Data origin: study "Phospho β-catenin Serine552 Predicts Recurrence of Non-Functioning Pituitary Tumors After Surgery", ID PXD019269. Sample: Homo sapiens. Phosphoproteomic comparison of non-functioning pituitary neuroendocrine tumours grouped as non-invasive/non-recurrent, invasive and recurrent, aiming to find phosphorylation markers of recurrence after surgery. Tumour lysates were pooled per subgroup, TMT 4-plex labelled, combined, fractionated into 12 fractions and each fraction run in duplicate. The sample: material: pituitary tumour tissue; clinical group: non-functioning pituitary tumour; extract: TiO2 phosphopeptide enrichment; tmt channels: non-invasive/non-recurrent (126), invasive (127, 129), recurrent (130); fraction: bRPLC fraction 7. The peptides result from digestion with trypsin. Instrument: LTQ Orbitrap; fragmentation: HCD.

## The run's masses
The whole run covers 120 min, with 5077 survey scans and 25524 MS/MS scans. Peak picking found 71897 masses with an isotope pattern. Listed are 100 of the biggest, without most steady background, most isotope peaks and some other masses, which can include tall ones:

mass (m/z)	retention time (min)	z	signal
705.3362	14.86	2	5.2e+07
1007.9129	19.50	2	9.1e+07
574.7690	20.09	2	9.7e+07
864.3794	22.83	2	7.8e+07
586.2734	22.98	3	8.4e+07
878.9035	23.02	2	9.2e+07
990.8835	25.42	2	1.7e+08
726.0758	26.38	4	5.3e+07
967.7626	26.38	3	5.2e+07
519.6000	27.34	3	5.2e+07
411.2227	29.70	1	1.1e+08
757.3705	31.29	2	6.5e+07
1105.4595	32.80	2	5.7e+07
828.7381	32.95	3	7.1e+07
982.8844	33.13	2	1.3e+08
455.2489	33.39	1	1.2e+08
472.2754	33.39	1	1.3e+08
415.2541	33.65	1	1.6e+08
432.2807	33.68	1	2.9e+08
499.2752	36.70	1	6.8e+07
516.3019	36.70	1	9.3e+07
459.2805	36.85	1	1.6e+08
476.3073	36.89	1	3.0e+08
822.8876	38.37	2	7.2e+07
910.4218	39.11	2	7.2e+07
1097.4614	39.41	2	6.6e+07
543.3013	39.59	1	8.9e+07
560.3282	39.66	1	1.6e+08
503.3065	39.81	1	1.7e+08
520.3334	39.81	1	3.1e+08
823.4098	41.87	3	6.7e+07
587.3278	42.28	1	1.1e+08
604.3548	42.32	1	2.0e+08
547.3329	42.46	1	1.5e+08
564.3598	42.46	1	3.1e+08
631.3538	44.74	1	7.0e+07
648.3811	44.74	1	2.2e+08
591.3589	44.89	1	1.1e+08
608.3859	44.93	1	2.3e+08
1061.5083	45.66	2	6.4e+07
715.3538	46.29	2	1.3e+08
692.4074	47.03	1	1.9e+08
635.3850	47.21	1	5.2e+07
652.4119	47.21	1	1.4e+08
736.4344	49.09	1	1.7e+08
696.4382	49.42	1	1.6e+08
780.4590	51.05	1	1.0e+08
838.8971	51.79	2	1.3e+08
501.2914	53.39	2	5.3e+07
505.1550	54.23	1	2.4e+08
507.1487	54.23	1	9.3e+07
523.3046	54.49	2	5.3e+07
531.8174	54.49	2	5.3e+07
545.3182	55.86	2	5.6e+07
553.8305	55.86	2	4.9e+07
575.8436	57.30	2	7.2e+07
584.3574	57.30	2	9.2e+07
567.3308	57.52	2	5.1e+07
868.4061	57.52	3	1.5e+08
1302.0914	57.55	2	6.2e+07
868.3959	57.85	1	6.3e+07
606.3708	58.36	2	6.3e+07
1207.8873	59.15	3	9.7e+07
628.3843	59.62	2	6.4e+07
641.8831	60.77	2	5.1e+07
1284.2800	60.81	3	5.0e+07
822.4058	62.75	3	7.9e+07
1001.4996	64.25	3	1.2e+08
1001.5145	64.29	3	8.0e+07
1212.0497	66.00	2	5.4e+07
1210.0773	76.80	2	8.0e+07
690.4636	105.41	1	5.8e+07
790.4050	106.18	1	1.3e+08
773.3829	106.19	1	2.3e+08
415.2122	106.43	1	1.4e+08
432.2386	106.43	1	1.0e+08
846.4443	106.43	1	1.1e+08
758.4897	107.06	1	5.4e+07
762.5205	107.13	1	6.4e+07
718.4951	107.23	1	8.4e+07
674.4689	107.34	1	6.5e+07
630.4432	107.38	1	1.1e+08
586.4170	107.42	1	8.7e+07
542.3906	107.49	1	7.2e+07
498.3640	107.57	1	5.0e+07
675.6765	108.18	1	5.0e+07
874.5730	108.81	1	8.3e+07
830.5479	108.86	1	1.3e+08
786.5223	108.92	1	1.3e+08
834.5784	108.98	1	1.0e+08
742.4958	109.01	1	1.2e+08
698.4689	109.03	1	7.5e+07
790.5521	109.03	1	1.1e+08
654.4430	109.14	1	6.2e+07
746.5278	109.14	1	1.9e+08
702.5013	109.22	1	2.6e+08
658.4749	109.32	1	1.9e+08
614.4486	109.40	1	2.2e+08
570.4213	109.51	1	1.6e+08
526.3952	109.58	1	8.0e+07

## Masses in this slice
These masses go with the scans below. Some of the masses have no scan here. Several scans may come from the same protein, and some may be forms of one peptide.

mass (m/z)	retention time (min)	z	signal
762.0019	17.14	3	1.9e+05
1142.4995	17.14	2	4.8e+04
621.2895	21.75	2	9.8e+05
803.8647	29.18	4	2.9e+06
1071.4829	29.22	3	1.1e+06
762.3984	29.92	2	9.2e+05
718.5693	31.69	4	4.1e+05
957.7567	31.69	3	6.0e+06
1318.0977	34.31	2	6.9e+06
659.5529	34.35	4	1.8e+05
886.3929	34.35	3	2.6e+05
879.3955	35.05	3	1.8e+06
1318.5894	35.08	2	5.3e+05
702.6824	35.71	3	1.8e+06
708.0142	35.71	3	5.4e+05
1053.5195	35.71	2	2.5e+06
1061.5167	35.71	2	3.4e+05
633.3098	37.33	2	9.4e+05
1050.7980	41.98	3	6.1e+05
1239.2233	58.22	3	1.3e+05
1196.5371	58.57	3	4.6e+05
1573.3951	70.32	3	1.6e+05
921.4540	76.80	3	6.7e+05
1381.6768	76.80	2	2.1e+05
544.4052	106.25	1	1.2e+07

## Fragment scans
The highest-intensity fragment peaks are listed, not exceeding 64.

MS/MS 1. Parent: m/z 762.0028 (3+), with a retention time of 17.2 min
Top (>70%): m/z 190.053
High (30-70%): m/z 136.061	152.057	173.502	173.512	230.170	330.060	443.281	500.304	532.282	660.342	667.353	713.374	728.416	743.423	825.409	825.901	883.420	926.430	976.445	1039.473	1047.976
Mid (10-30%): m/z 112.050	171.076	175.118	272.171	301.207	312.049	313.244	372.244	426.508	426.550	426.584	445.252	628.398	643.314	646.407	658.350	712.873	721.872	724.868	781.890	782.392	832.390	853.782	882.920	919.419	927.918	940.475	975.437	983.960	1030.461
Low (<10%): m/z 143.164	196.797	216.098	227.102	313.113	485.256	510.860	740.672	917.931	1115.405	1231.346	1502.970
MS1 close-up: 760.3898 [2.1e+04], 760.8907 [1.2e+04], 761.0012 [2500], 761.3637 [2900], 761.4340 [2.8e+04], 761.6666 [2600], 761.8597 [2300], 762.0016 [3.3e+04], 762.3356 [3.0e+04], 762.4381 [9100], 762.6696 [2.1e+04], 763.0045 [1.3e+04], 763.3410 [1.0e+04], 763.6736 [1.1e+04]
Peak labels:
175.118 y1
190.053 b1
230.170 tag ion
445.252 y4
532.282 y5
643.314 y6-NH3
658.350 y11-H2O++
660.342 y6
667.353 y11++
724.868 y12++
740.672 parent-CH4SO+++
781.890 y13++
782.392 y13++ M+1
825.409 y14++
832.390 y8
882.920 y15++
883.420 y15++ M+1
919.419 y9
926.430 y16++
976.445 y10
1039.473 y18-NH3++
1047.976 y18++
Peptide call: [Acetyl]-M[Oxidation]ENSDSNDK[TMT6plex]GSGDQSAAQR
Conf.: very high
Protein: E3 ubiquitin-protein ligase RLIM (RLIM, Q9NVW2)

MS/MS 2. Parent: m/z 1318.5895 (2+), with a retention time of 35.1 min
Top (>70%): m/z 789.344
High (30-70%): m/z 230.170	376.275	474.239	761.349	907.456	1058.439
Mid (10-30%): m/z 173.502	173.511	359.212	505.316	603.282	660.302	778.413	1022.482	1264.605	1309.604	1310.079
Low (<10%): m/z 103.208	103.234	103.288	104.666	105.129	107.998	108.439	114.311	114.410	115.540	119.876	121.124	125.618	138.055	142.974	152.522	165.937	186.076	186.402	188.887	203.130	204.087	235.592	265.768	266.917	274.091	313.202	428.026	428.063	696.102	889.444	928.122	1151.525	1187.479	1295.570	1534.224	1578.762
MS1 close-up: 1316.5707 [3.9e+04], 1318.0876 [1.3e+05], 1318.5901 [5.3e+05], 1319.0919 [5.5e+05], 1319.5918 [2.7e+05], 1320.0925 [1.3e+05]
Peak labels:
230.170 tag ion
359.212 b1
376.275 y1
474.239 b2
505.316 y2
603.282 b3
660.302 b4
761.349 a5
778.413 y5
789.344 b5
889.444 y6-H2O
907.456 y6
1022.482 y7
1058.439 b8
1151.525 y8
1187.479 b9
1264.605 y9
1310.079 parent-NH3++
Peptide call: [TMT6plex]-EDEGEPGDEGQLEDEGSQ[Deamidated]EK[TMT6plex]
Conf.: high
Protein: Transcription elongation factor A protein-like 3 (TCEAL3, Q969E4)

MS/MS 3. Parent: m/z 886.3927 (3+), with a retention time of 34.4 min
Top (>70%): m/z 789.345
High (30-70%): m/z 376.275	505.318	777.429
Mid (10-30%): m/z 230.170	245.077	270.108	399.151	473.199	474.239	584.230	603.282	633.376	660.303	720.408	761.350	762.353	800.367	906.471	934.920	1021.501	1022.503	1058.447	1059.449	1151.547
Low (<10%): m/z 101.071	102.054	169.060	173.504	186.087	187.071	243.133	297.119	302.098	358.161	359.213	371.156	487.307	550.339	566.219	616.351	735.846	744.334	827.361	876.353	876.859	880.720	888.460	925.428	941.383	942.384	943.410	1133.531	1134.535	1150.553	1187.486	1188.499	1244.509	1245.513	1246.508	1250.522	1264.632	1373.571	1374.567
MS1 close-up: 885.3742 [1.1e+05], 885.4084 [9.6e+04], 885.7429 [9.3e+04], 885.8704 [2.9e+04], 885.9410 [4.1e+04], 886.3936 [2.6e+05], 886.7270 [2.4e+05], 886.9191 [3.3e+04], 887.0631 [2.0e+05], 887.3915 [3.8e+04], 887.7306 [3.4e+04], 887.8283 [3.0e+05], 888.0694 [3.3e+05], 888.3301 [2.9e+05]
Compared with scan 2, the neutral mass is about 20.99 Da heavier. Recurring here: that scan's b2, b3, b4, b5, b8, b9, y1 and y2.
Peak labels:
101.071 imm. Q
102.054 imm. E
169.060 int(EG-H2O)
186.087 int(GQ)
187.071 int(EG)
230.170 tag ion
245.077 int(DE)
270.108 int(PGD)
302.098 int(DEG)
359.213 b1
376.275 y1
399.151 int(EPGD)
474.239 b2
487.307 y2-H2O
505.318 y2
584.230 int(PGDEGQ)
603.282 b3
616.351 y3-NH3
633.376 y3
660.303 b4
720.408 y4
735.846 y11++
761.350 a5
777.429 y5
789.345 b5
800.367 y12++
880.720 parent-NH3+++
888.460 y6-H2O
906.471 y6
934.920 y15++
1021.501 y7
1058.447 b8
1059.449 b8 M+1
1187.486 b9
1244.509 b10
1245.513 b10 M+1
1246.508 b10 M+2
Peptide call: [TMT6plex]-EDEGEPGDEGQLEDEGSQEK[TMT6plex] with a sodium ion in place of a proton (+21.982 Da) (unlocalised)
Conf.: high
Protein: Transcription elongation factor A protein-like 3 (TCEAL3, Q969E4)

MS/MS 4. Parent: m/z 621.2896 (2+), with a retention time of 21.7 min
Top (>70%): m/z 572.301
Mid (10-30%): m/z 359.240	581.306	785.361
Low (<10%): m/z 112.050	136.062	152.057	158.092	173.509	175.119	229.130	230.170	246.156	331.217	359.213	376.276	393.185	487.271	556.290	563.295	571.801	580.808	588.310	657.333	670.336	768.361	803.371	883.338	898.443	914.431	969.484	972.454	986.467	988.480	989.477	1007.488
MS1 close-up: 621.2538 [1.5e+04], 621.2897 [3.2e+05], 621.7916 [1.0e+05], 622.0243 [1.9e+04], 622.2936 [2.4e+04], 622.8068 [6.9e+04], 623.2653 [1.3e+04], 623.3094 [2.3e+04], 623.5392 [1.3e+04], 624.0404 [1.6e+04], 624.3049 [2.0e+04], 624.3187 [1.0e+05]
Peak labels:
158.092 y1-NH3
175.119 y1
229.130 y2-NH3
230.170 tag ion
246.156 y2
331.217 a1
359.213 b1
359.240 y3
487.271 b2
556.290 b3-H3PO4
572.301 parent-H3PO4++
588.310 y5
657.333 y6-H3PO4
670.336 b4-H3PO4
785.361 b5-H3PO4
883.338 b5
898.443 b6-H3PO4
969.484 b7-H3PO4
Peptide call: [TMT6plex]-EQS[Phospho]NDIAR
Conf.: very high
Protein: Chromobox protein homolog 5 (CBX5, P45973)

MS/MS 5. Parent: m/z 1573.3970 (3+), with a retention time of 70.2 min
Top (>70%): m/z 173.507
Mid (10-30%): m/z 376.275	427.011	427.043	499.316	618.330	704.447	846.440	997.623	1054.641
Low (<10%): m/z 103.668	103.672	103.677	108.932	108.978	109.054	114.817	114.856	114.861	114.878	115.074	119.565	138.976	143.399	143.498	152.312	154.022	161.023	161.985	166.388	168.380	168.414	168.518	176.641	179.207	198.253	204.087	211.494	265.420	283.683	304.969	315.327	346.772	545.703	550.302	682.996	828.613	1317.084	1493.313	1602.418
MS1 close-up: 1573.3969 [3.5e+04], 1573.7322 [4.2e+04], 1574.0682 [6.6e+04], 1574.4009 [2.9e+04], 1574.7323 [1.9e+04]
Peak labels:
376.275 y1
499.316 y7++
618.330 b4
704.447 y4
846.440 b6
997.623 y7
1054.641 y8
Peptide call: [TMT6plex]-DSSVLDGTDSQTGNDEEAFDFFEEQDQVAEEGPPVQSLK[TMT6plex]
Conf.: low
Protein: HCLS1-binding protein 3 (HS1BP3, Q53T59), if the peptide is right

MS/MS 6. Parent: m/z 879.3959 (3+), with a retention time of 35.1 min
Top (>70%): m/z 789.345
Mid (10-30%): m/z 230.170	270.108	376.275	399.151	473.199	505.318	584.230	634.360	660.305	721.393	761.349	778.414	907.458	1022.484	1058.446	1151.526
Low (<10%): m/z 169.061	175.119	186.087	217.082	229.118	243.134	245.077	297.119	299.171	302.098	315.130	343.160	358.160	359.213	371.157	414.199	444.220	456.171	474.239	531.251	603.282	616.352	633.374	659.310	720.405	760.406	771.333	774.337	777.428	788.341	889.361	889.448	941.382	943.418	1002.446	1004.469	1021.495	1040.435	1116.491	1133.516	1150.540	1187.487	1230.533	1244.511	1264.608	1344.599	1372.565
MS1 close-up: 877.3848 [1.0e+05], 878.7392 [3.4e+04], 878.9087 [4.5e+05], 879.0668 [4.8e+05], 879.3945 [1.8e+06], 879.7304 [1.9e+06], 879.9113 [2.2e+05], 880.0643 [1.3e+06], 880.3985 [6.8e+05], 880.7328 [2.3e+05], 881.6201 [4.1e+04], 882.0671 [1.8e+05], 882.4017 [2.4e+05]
The same neutral mass as scan 2, in a different charge state and at about the same time. The peaks in common include scan 2's b9, y1, y2, y5, y6, y7, y8 and y9.
Peak labels:
186.087 int(GQ)
217.082 int(SQ[Deamidated])
230.170 tag ion
243.134 int(LE)
245.077 int(DE)
270.108 int(PGD)
297.119 int(EGQ-H2O)
299.171 int(GQL)
302.098 int(DEG)
315.130 int(EGQ)
358.160 int(LED)
359.213 b1
376.275 y1
399.151 int(EPGD)
456.171 int(PGDEG)
474.239 b2
505.318 y2
584.230 int(PGDEGQ)
603.282 b3
616.352 y3-H2O
634.360 y3
660.305 b4
721.393 y4
760.406 y5-H2O
761.349 a5
771.333 b5-H2O
778.414 y5
789.345 b5
889.448 y6-H2O
907.458 y6
943.418 b7
1004.469 y7-H2O
1022.484 y7
1040.435 b8-H2O
1058.446 b8
1133.516 y8-H2O
1151.526 y8
1187.487 b9
1244.511 b10
1264.608 y9
1372.565 b11
Peptide call: [TMT6plex]-EDEGEPGDEGQLEDEGSQ[Deamidated]EK[TMT6plex]
Conf.: very high
Protein: Transcription elongation factor A protein-like 3 (TCEAL3, Q969E4)

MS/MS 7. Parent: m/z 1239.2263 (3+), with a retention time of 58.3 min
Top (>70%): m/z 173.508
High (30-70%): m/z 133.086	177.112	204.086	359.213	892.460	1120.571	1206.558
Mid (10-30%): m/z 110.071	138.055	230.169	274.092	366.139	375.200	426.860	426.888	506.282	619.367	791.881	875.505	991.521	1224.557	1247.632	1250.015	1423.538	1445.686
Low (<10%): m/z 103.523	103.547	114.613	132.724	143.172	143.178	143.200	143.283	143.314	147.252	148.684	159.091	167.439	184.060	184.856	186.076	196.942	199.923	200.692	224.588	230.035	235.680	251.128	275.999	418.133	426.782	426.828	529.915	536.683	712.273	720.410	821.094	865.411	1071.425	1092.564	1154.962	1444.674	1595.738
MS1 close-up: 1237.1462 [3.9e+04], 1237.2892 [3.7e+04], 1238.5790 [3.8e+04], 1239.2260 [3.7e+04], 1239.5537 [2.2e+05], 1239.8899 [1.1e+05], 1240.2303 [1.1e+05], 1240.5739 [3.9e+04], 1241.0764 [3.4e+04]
Peak labels:
110.071 imm. H
159.091 imm. W
230.169 tag ion
359.213 b1
506.282 b2
619.367 b3
720.410 b4
791.881 y12-H3PO4++
875.505 y6
892.460 b6
991.521 b7
1120.571 b8
1206.558 parent-H3PO4+++
1247.632 y9
1250.015 y19++
1445.686 y11-H3PO4
Peptide call: [TMT6plex]-EFITGDVEPTDAESEWHS[Phospho]ENEEEEK[TMT6plex]LAG
Conf.: high
Protein: Nucleosome assembly protein 1-like 4 (NAP1L4, Q99733)

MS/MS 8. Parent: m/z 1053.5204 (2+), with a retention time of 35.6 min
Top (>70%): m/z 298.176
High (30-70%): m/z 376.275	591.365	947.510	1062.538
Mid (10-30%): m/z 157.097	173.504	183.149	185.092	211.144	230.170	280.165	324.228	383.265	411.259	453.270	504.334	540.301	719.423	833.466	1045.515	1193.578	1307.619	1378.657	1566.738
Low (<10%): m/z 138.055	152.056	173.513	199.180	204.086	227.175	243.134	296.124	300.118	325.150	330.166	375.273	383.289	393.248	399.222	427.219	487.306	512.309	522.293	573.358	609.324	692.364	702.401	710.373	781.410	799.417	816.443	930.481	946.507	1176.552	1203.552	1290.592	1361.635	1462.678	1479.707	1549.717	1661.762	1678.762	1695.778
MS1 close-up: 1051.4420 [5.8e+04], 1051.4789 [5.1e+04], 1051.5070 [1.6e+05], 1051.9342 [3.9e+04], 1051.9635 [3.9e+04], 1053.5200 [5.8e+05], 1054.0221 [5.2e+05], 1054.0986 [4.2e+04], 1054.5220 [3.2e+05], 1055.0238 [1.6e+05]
Peak labels:
157.097 a2
183.149 int(PL-CO)
185.092 b2
199.180 int(LI-CO)
211.144 int(PL)
227.175 int(LI)
230.170 tag ion
243.134 int(IE)
280.165 b3-H2O
298.176 b3
324.228 int(PLI)
330.166 int(IES)
376.275 y1
383.265 a4
393.248 b4-H2O
411.259 b4
453.270 int(PLIE)
487.306 y2-NH3
504.334 y2
512.309 a5
522.293 b5-H2O
540.301 b5
573.358 y3-H2O
591.365 y3
609.324 b6-H2O
702.401 y4-NH3
710.373 b7-H2O
719.423 y4
781.410 b8-H2O
799.417 b8
816.443 y5-NH3
833.466 y5
930.481 y6-NH3
947.510 y6
1045.515 y7-NH3
1062.538 y7
1176.552 y8-NH3
1193.578 y8
1290.592 y9-NH3
1307.619 y9
1361.635 y10-NH3
1378.657 y10
1462.678 y11-NH3
1479.707 y11
1549.717 y12-NH3
1566.738 y12
1678.762 y13-NH3
1695.778 y13
Peptide call: SPLIESTANMDNNQSQK[TMT6plex]
Conf.: very high
Protein: Protein phosphatase 1 regulatory subunit 12A (PPP1R12A, O14974)

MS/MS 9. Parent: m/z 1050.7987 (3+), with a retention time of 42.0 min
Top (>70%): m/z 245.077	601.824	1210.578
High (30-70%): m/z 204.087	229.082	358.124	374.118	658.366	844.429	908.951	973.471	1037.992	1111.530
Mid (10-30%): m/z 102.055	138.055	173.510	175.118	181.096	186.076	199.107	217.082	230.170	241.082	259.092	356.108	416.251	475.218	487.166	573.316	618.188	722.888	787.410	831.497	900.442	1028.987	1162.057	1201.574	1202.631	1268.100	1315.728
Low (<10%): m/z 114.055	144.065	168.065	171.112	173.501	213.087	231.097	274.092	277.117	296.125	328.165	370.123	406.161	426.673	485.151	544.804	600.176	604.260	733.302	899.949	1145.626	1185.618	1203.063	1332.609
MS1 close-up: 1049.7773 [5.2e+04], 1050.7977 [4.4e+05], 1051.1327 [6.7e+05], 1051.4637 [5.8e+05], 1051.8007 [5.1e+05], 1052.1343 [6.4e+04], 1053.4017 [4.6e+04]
Peak labels:
102.055 imm. E
114.055 b1
171.112 int(IG)
175.118 y1
181.096 int(PT-H2O)
199.107 int(PT)
213.087 int(DP)
217.082 int(DE-CO)
229.082 b2
230.170 tag ion
231.097 int(EE-CO)
241.082 int(EE-H2O)
245.077 int(DE)
259.092 int(EE)
277.117 int(FE)
356.108 int(DEE-H2O)
358.124 b3
374.118 int(DEE)
406.161 int(FEE)
416.251 y6++
475.218 int(PTFE)
487.166 b4
544.804 y9++
573.316 y10++
601.824 y11++
604.260 int(PTFEE)
658.366 y12++
722.888 y13++
733.302 int(PTFEEE)
787.410 y14++
831.497 y6
844.429 y15++
899.949 y16-H2O++
900.442 y16-NH3++
908.951 y16++
973.471 y17++
1028.987 y18-H2O++
1037.992 y18++
1111.530 y19++
1145.626 y10
1162.057 y20++
1185.618 y11-NH3
1201.574 y21-H2O++
1202.631 y11
1210.578 y21++
1268.100 y22++
1315.728 y12
1332.609 y23++
Peptide call: [Acetyl]-ADEEEDPTFEEENEEIGGGAEGGQGK[TMT6plex]R
Conf.: very high
Protein: Transcription initiation factor TFIID subunit 13 (TAF13, Q15543)

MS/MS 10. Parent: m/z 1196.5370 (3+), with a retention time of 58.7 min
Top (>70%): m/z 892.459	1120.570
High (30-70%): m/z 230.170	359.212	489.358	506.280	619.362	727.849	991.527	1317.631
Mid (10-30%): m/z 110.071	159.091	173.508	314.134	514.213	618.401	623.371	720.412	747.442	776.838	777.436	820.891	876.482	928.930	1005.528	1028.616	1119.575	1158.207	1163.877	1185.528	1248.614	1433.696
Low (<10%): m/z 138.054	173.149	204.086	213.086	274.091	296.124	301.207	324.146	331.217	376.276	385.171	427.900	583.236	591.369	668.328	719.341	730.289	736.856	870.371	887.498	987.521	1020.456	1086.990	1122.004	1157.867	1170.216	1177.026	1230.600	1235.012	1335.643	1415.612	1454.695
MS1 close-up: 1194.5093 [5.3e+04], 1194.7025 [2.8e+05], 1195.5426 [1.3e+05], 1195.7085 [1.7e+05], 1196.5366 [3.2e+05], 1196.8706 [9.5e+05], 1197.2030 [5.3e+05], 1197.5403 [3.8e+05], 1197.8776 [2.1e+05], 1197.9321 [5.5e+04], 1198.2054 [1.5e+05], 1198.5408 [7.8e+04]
Against scan 7, this peptide measures about 128.07 Da lighter. Recurring here: that scan's b1, b2, b3, b4, b6, b7 and b8. Moved by the same mass: scan 7's y6 to 747.442 (y4 here), y9 to 1119.575 (y7 here).
Peak labels:
110.071 imm. H
159.091 imm. W
230.170 tag ion
296.124 int(PTD-H2O)
314.134 int(PTD)
324.146 int(WH)
331.217 a1
359.212 b1
385.171 int(PTDA)
489.358 y2
506.280 b2
514.213 int(PTDAE)
591.369 a3
618.401 y3
619.362 b3
720.412 b4
727.849 y10-H3PO4++
747.442 y4
776.838 y10++
777.436 b5
820.891 y11-H3PO4++
876.482 y5
892.459 b6
928.930 y13-H3PO4++
987.521 y6-H2O
991.527 b7
1005.528 y6
1086.990 b17++
1119.575 y7
1120.570 b8
1163.877 parent-H3PO4+++
1185.528 y18-H3PO4++
1230.600 y8-H2O
1235.012 b19++
1248.614 y8
1317.631 y9-H3PO4
1415.612 y9
1433.696 b11
1454.695 y10-H3PO4
Peptide call: [TMT6plex]-EFITGDVEPTDAESEWHS[Phospho]ENEEEEK[TMT6plex]L
Conf.: very high
Protein: Nucleosome assembly protein 1-like 4 (NAP1L4, Q99733)

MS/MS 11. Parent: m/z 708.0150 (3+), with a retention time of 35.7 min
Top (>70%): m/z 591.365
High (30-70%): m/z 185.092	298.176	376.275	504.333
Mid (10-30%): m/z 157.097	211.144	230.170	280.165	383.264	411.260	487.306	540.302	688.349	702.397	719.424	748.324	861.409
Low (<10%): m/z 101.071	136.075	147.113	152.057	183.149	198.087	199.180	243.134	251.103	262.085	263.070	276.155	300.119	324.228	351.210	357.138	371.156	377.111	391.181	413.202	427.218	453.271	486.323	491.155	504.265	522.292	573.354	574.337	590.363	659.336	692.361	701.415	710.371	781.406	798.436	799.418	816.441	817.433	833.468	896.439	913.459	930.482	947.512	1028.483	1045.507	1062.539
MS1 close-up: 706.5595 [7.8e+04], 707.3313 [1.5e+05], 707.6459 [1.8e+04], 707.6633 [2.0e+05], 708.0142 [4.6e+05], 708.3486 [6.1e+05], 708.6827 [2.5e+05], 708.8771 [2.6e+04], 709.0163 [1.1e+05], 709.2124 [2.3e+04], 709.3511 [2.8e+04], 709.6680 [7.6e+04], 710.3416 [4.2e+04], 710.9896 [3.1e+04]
Compared with scan 8, this peptide measures about 16.00 Da heavier. Recurring here: scan 8's b8, y1, y2, y3, y4, y5, y6 and y7.
Peak labels:
101.071 imm. Q
157.097 a2
183.149 int(PL-CO)
185.092 b2
211.144 int(PL)
230.170 tag ion
243.134 int(IE)
262.085 int(NM[Oxidation])
263.070 int(M[Oxidation]D)
280.165 b3-H2O
298.176 b3
324.228 int(PLI)
351.210 y4-H2O++
376.275 y1
377.111 int(NM[Oxidation]D)
383.264 a4
411.260 b4
453.271 int(PLIE)
486.323 y2-H2O
487.306 y2-NH3
491.155 int(NM[Oxidation]DN)
504.333 y2
522.292 b5-H2O
540.302 b5
573.354 y3-H2O
574.337 y3-NH3
591.365 y3
701.415 y4-H2O
702.397 y4-NH3
710.371 b7-H2O
719.424 y4
781.406 b8-H2O
799.418 b8
816.441 y5-NH3
833.468 y5
896.439 b9-NH3
913.459 b9
930.482 y6-NH3
947.512 y6
1045.507 y7-NH3
1062.539 y7
Peptide call: SPLIESTANM[Oxidation]DNNQSQK[TMT6plex]
Conf.: very high
Protein: Protein phosphatase 1 regulatory subunit 12A (PPP1R12A, O14974)

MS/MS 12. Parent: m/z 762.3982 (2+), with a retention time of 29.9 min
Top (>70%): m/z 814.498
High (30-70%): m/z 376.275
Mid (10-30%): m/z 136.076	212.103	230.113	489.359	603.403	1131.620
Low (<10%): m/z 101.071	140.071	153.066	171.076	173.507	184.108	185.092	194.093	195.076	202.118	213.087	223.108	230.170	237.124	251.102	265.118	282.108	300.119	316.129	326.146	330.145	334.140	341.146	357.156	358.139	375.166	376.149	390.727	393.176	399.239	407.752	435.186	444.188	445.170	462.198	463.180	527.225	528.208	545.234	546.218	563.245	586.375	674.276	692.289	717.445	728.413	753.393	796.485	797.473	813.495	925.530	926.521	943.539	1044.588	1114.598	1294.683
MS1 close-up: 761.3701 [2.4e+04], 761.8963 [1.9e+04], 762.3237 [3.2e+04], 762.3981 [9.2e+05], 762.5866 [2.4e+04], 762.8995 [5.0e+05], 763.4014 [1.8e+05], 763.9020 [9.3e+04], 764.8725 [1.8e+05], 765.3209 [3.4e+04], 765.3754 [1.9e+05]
Peak labels:
101.071 a1
136.076 imm. Y
202.118 a2
212.103 b2-H2O
213.087 b2-NH3
223.108 int(YS-CO)
230.113 b2
230.170 tag ion
237.124 int(TY-CO)
251.102 int(YS)
265.118 int(TY)
326.146 int(PNN)
341.146 int(EPN)
375.166 b3-H2O
376.149 b3-NH3
376.275 y1
393.176 b3
399.239 y5-NH3++
407.752 y5++
462.198 b4-H2O
463.180 b4-NH3
489.359 y2
563.245 b5-H2O
586.375 y3-NH3
603.403 y3
692.289 b6-H2O
717.445 y4
753.393 parent-H2O++
797.473 y5-NH3
814.498 y5
925.530 y6-H2O
926.521 y6-NH3
943.539 y6
1044.588 y7
1114.598 y8-NH3
1131.620 y8
1294.683 y9
Peptide call: QTYSTEPNNLK[TMT6plex]
Conf.: very high
Protein: Large ribosomal subunit protein eL28 (RPL28, P46779)

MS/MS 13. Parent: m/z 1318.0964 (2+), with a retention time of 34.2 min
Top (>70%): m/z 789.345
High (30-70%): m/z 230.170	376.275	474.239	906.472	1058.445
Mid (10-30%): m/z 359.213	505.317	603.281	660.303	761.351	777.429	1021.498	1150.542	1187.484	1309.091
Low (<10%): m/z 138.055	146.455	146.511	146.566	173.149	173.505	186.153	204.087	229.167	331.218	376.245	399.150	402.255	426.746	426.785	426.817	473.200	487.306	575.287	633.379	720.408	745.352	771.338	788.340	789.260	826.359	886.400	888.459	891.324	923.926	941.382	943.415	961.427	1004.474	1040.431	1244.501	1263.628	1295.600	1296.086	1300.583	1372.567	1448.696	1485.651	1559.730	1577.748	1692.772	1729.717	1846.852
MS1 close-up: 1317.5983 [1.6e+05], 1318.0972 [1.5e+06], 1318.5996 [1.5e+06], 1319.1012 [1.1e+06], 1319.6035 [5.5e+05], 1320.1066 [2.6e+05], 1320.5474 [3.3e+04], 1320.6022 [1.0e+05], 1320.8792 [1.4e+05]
Relative to scan 2, this peptide measures about 0.99 Da lighter. The peaks in common include that scan's b2, b3, b4, b5, b8, b9, y1 and y2. Shifted by that mass: that scan's y5 to 777.429, y6 to 906.472, y7 to 1021.498, y8 to 1150.542, y9 to 1263.628.
Peak labels:
230.170 tag ion
331.218 a1
359.213 b1
376.275 y1
399.150 int(EPGD)
474.239 b2
487.306 y2-H2O
505.317 y2
575.287 a3
603.281 b3
633.379 y3
660.303 b4
720.408 y4
761.351 a5
771.338 b5-H2O
777.429 y5
789.345 b5
886.400 b6
888.459 y6-H2O
906.472 y6
923.926 y15++
943.415 b7
1004.474 y7-NH3
1021.498 y7
1040.431 b8-H2O
1058.445 b8
1150.542 y8
1187.484 b9
1244.501 b10
1263.628 y9
1309.091 parent-H2O++
1372.567 b11
1448.696 y11
1485.651 b12
1559.730 y12-H2O
1577.748 y12
1692.772 y13
1729.717 b14
1846.852 y15
Peptide call: [TMT6plex]-EDEGEPGDEGQLEDEGSQEK[TMT6plex]
Conf.: very high
Protein: Transcription elongation factor A protein-like 3 (TCEAL3, Q969E4)

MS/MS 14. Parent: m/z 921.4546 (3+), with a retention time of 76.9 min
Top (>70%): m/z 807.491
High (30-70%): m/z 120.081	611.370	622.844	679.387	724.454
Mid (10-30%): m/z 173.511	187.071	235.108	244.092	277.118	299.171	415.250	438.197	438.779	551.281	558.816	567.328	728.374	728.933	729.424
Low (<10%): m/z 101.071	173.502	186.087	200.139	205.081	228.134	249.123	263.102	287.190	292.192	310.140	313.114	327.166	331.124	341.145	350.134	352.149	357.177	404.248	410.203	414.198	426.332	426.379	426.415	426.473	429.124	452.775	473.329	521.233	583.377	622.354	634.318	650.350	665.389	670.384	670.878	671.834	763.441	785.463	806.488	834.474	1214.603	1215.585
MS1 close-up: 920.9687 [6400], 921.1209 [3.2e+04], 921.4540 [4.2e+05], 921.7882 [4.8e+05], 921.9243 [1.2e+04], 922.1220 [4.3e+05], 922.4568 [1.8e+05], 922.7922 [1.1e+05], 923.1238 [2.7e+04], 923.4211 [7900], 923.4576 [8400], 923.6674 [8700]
Peak labels:
101.071 imm. Q
120.081 imm. F
187.071 y2-H2O
205.081 y2
287.190 b1
299.171 int(IAN)
310.140 int(PPD)
313.114 int(DQS-H2O)
331.124 int(DQS)
341.145 int(PDQ)
350.134 int(SDF)
352.149 y3
357.177 int(DQL)
414.198 int(ANID)
415.250 b2
438.197 int(PPDQ)
551.281 int(PPDQL)
583.377 a4
611.370 b4
650.350 int(PPDQLV)
724.454 b5
807.491 b6-H3PO4
1214.603 b9
Peptide call: [TMT6plex]-GQPVLT[Phospho]PPDQLVIANIDQSDFEG
Conf.: high
Protein: Protein kinase C alpha type (PRKCA, P17252)

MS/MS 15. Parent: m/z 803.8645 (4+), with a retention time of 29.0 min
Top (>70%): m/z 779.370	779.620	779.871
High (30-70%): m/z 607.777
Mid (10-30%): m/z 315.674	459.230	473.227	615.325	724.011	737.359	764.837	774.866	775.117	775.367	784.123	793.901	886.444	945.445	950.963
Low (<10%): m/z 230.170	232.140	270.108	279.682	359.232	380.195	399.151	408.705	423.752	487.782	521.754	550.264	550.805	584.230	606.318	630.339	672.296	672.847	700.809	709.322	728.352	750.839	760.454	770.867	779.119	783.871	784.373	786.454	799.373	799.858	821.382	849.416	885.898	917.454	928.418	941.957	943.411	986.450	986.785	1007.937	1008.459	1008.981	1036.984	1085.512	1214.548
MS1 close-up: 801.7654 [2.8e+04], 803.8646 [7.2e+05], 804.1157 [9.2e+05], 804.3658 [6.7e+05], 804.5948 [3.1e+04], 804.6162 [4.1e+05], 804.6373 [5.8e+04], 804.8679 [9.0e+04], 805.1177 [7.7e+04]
Peak labels:
230.170 tag ion
232.140 y2
270.108 int(PGD)
315.674 b3++
359.232 y4++
380.195 b4++
399.151 int(EPGD)
408.705 b5++
423.752 y5++
473.227 b6++
487.782 y6++
521.754 b7++
550.264 b8++
550.805 y8-H3PO4++
584.230 int(PGDEGQ)
607.777 b9++
615.325 y9-H3PO4++
630.339 b3
672.296 b10++
700.809 b11++
737.359 y11-H3PO4++
764.837 b12++
779.370 parent-H3PO4++++
779.620 parent-H3PO4++++ M+1
779.871 parent-H3PO4++++ M+2
793.901 y12-H3PO4++
821.382 b13++
885.898 b14++
886.444 y14-H3PO4++
917.454 a6
928.418 b6-NH3
943.411 b15++
945.445 b6
950.963 y15-H3PO4++
1007.937 b16++
1036.984 y17-H3PO4++
1085.512 y18-H3PO4++
1214.548 b9
Peptide call: [TMT6plex]-REDEGEPGDEGQLEDEGS[Phospho]QEK[TMT6plex]QGR
Conf.: very high
Protein: Transcription elongation factor A protein-like 3 (TCEAL3, Q969E4)

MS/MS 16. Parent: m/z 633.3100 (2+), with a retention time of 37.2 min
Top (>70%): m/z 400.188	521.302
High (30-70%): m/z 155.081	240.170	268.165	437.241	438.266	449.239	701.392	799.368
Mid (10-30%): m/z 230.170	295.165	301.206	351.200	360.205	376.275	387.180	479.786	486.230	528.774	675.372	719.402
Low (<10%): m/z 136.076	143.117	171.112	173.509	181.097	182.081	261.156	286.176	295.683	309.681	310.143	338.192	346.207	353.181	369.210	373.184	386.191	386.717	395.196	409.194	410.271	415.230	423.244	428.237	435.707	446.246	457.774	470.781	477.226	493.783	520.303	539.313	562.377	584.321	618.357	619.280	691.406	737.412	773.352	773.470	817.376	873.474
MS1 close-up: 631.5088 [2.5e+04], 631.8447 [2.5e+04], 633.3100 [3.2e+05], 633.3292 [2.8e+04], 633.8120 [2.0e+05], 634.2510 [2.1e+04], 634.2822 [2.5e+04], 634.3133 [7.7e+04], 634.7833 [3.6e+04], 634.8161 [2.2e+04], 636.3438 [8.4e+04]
Peak labels:
136.076 imm. Y
143.117 int(GI-CO)
155.081 int(PG)
171.112 int(GI)
182.081 y1
230.170 tag ion
268.165 int(PGI)
295.165 y2
301.206 b1
309.681 b4-H3PO4++
353.181 int(PTPG)
360.205 b5-H3PO4++
369.210 int(TPGI)
400.188 b5-H2O++
409.194 b5++
410.271 a2
437.241 b7-H3PO4++
438.266 b2
449.239 y4
477.226 b7-H2O++
486.230 b7++
493.783 b8-H3PO4++
521.302 b3-H3PO4
584.321 parent-H3PO4++
618.357 b4-H3PO4
619.280 b3
719.402 b5-H3PO4
799.368 b5-H2O
817.376 b5
873.474 b7-H3PO4
Peptide call: [TMT6plex]-AHT[Phospho]PTPGIY
Conf.: very high
Protein: Transformer-2 protein homolog alpha (TRA2A, Q13595)

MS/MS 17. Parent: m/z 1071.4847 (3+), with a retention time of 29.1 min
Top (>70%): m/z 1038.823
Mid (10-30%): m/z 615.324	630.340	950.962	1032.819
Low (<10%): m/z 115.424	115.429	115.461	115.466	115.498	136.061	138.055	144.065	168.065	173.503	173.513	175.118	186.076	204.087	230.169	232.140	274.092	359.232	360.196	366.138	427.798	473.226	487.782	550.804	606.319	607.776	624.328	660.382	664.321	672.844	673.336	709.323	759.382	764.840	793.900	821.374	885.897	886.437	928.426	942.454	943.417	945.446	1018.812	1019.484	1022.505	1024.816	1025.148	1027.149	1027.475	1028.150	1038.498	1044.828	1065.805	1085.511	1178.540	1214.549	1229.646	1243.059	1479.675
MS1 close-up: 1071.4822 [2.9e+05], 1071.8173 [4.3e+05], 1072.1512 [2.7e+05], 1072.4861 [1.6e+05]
Same neutral mass as scan 15, in a different charge state and at about the same time. Recurring here: that scan's b9++, b12++, b13++, b14++, b15++, y2, y4++ and y6++.
Peak labels:
175.118 y1
230.169 tag ion
232.140 y2
359.232 y4++
360.196 y3
473.226 b6++
487.782 y6++
550.804 y8-H3PO4++
607.776 b9++
615.324 y9-H3PO4++
630.340 b3
664.321 y9++
672.844 y10-H3PO4++
759.382 b4
764.840 b12++
793.900 y12-H3PO4++
821.374 b13++
885.897 b14++
886.437 y14-H3PO4++
928.426 b6-NH3
943.417 b15++
945.446 b6
950.962 y15-H3PO4++
1038.823 parent-H3PO4+++
1065.805 parent-NH3+++
1085.511 y18-H3PO4++
1178.540 y20-H3PO4++
1214.549 b9
1229.646 y9-H3PO4
1243.059 y21-H3PO4++
Peptide call: [TMT6plex]-REDEGEPGDEGQLEDEGS[Phospho]QEK[TMT6plex]QGR
Conf.: very high
Protein: Transcription elongation factor A protein-like 3 (TCEAL3, Q969E4)

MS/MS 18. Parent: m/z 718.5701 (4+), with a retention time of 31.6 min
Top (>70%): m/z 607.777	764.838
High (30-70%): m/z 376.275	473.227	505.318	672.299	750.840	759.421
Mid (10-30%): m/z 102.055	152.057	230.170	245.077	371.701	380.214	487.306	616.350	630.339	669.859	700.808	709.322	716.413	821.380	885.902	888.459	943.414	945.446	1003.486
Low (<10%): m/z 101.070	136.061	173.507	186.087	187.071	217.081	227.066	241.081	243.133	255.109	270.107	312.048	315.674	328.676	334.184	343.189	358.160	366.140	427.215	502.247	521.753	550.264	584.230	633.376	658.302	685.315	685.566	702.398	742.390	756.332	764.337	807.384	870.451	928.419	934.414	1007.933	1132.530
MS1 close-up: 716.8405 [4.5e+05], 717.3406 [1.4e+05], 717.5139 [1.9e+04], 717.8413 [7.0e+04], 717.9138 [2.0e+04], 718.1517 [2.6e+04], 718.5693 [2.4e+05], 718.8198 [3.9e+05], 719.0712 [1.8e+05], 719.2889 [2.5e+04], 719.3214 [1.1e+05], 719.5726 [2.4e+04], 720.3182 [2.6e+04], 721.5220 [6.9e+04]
Compared with scan 15, the neutral mass is about 341.18 Da lighter. Shared peaks include that scan's b9++, b10++, b11++, b12++, b13++, b14++, b15++ and b16++.
Peak labels:
101.070 imm. Q
102.055 imm. E
186.087 int(GQ)
187.071 int(EG)
217.081 int(ED-CO)
227.066 int(ED-H2O)
230.170 tag ion
243.133 int(LE)
245.077 int(ED)
270.107 int(PGD)
315.674 b3++
358.160 int(LED)
376.275 y1
380.214 y5-H3PO4++
473.227 b6++
487.306 y2-H2O
502.247 y7-H3PO4++
505.318 y2
521.753 b7++
550.264 b8++
584.230 int(PGDEGQ)
607.777 b9++
616.350 y3-NH3
630.339 b3
633.376 y3
672.299 b10++
700.808 b11++
702.398 y4-H3PO4
756.332 b12-NH3++
759.421 y5-H3PO4
764.838 b12++
821.380 b13++
885.902 b14++
888.459 y6-H3PO4
928.419 b6-NH3
934.414 b15-H2O++
943.414 b15++
945.446 b6
1003.486 y7-H3PO4
1007.933 b16++
1132.530 y8-H3PO4
Peptide call: [TMT6plex]-REDEGEPGDEGQLEDEGS[Phospho]QEK[TMT6plex]
Conf.: very high
Protein: Transcription elongation factor A protein-like 3 (TCEAL3, Q969E4)

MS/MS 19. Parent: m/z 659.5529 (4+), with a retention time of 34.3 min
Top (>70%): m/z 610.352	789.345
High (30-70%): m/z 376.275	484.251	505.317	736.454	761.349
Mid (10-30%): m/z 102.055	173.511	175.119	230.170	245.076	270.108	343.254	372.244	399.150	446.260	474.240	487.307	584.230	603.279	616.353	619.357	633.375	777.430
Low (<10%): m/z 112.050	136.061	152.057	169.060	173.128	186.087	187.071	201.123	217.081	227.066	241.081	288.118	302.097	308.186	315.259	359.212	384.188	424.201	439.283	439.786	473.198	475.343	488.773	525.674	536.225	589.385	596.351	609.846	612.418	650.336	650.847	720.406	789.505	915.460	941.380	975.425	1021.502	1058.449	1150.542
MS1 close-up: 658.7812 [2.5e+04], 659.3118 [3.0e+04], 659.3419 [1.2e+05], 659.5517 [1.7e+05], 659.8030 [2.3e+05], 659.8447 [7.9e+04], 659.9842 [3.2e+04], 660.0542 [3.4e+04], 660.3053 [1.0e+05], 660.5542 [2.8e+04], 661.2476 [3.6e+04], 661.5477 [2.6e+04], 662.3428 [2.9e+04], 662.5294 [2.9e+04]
The same neutral mass as scan 13, in a different charge state and at about the same time. Shared peaks include scan 13's b8, y1, y2, y3, y4, y5, y7 and y8.
Peak labels:
102.055 imm. E
230.170 tag ion
270.108 int(PGD)
302.097 int(DEG)
308.186 y3-H2O++
359.212 b1
376.275 y1
399.150 int(EPGD)
474.240 b2
487.307 y2-H2O
505.317 y2
584.230 int(PGDEGQ)
603.279 b3
616.353 y3-NH3
633.375 y3
720.406 y4
761.349 a5
777.430 y5
789.345 b5
1021.502 y7
1058.449 b8
1150.542 y8
Peptide call: [TMT6plex]-EDEGEPGDEGQLEDEGSQEK[TMT6plex]
Conf.: very high
Protein: Transcription elongation factor A protein-like 3 (TCEAL3, Q969E4)

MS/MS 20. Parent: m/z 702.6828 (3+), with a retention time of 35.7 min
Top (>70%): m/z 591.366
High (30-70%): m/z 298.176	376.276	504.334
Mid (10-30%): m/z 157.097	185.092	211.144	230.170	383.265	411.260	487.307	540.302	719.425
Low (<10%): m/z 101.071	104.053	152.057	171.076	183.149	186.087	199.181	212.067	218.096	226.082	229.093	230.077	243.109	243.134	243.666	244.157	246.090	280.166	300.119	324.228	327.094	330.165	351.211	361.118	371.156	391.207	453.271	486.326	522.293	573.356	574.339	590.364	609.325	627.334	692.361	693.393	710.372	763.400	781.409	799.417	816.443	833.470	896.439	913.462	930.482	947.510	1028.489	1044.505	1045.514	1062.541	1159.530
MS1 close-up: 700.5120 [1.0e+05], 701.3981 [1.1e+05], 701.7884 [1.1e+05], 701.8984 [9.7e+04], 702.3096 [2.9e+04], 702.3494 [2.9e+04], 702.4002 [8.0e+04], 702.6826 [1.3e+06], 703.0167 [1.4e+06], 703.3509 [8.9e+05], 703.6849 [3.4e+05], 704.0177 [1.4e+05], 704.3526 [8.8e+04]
Same neutral mass as scan 8, in a different charge state and at about the same time. Recurring here: scan 8's b8, y1, y2, y3, y4, y5, y6 and y7.
Peak labels:
101.071 imm. Q
104.053 imm. M
157.097 a2
183.149 int(PL-CO)
185.092 b2
186.087 int(AN)
211.144 int(PL)
218.096 int(NM-CO)
229.093 int(NN)
230.077 int(DN)
230.170 tag ion
243.109 int(NQ)
243.134 int(IE)
244.157 y2-NH3++
246.090 int(NM)
280.166 b3-H2O
298.176 b3
324.228 int(PLI)
330.165 int(IES)
351.211 y4-H2O++
361.118 int(NMD)
376.276 y1
383.265 a4
411.260 b4
453.271 int(PLIE)
486.326 y2-H2O
487.307 y2-NH3
504.334 y2
522.293 b5-H2O
540.302 b5
573.356 y3-H2O
574.339 y3-NH3
591.366 y3
609.325 b6-H2O
627.334 b6
710.372 b7-H2O
719.425 y4
781.409 b8-H2O
799.417 b8
816.443 y5-NH3
833.470 y5
896.439 b9-NH3
913.462 b9
930.482 y6-NH3
947.510 y6
1044.505 b10
1045.514 y7-NH3
1062.541 y7
1159.530 b11
Peptide call: SPLIESTANMDNNQSQK[TMT6plex]
Conf.: very high
Protein: Protein phosphatase 1 regulatory subunit 12A (PPP1R12A, O14974)

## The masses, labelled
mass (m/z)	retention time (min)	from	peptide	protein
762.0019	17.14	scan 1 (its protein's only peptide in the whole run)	[Acetyl]-M[Oxidation]ENSDSNDK[TMT6plex]GSGDQSAAQR	RLIM (rests on one peptide)
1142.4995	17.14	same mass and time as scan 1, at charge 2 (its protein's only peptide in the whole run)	[Acetyl]-M[Oxidation]ENSDSNDK[TMT6plex]GSGDQSAAQR	RLIM (rests on one peptide)
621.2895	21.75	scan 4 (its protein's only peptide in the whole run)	[TMT6plex]-EQS[Phospho]NDIAR	CBX5 (rests on one peptide)
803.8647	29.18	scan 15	[TMT6plex]-REDEGEPGDEGQLEDEGS[Phospho]QEK[TMT6plex]QGR	TCEAL3
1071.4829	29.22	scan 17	[TMT6plex]-REDEGEPGDEGQLEDEGS[Phospho]QEK[TMT6plex]QGR	TCEAL3
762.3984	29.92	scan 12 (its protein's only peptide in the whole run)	QTYSTEPNNLK[TMT6plex]	RPL28 (rests on one peptide)
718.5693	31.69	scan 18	[TMT6plex]-REDEGEPGDEGQLEDEGS[Phospho]QEK[TMT6plex]	TCEAL3
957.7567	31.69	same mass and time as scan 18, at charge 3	[TMT6plex]-REDEGEPGDEGQLEDEGS[Phospho]QEK[TMT6plex]	TCEAL3
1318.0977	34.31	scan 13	[TMT6plex]-EDEGEPGDEGQLEDEGSQEK[TMT6plex]	TCEAL3
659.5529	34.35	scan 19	[TMT6plex]-EDEGEPGDEGQLEDEGSQEK[TMT6plex]	TCEAL3
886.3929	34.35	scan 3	[TMT6plex]-EDEGEPGDEGQLEDEGSQEK[TMT6plex] with a sodium ion in place of a proton (+21.982 Da) (unlocalised)	TCEAL3
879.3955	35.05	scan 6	[TMT6plex]-EDEGEPGDEGQLEDEGSQ[Deamidated]EK[TMT6plex]	TCEAL3
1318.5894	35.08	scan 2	[TMT6plex]-EDEGEPGDEGQLEDEGSQ[Deamidated]EK[TMT6plex]	TCEAL3
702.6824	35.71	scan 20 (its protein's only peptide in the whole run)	SPLIESTANMDNNQSQK[TMT6plex]	PPP1R12A (rests on one peptide)
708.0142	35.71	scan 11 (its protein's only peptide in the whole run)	SPLIESTANM[Oxidation]DNNQSQK[TMT6plex]	PPP1R12A (rests on one peptide)
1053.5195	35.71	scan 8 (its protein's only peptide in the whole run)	SPLIESTANMDNNQSQK[TMT6plex]	PPP1R12A (rests on one peptide)
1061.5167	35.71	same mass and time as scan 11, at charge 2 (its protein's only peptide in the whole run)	SPLIESTANM[Oxidation]DNNQSQK[TMT6plex]	PPP1R12A (rests on one peptide)
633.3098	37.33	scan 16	[TMT6plex]-AHT[Phospho]PTPGIY	TRA2A
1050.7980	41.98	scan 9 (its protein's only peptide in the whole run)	[Acetyl]-ADEEEDPTFEEENEEIGGGAEGGQGK[TMT6plex]R	TAF13 (rests on one peptide)
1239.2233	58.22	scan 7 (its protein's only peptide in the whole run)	[TMT6plex]-EFITGDVEPTDAESEWHS[Phospho]ENEEEEK[TMT6plex]LAG	NAP1L4 (rests on one peptide)
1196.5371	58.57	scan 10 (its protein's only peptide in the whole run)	[TMT6plex]-EFITGDVEPTDAESEWHS[Phospho]ENEEEEK[TMT6plex]L	NAP1L4 (rests on one peptide)
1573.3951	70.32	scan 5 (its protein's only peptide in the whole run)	[TMT6plex]-DSSVLDGTDSQTGNDEEAFDFFEEQDQVAEEGPPVQSLK[TMT6plex] (uncertain)	HS1BP3, if the peptide is right (rests on one peptide)
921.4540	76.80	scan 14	[TMT6plex]-GQPVLT[Phospho]PPDQLVIANIDQSDFEG	PRKCA
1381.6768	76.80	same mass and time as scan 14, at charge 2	[TMT6plex]-GQPVLT[Phospho]PPDQLVIANIDQSDFEG	PRKCA
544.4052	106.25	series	likely an ethoxylated polymer, in a series 44.026 Da apart in neutral mass	-

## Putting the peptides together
- Scans 2, 3, 6, 13, 15, 17, 18 and 19: 3 peptides of Transcription elongation factor A protein-like 3 (TCEAL3, Q969E4). These scans cover residues 48-71 of its 200 residues.
- Scans 7 and 10: 2 peptides of Nucleosome assembly protein 1-like 4 (NAP1L4, Q99733). These scans cover residues 108-135 of its 375 residues.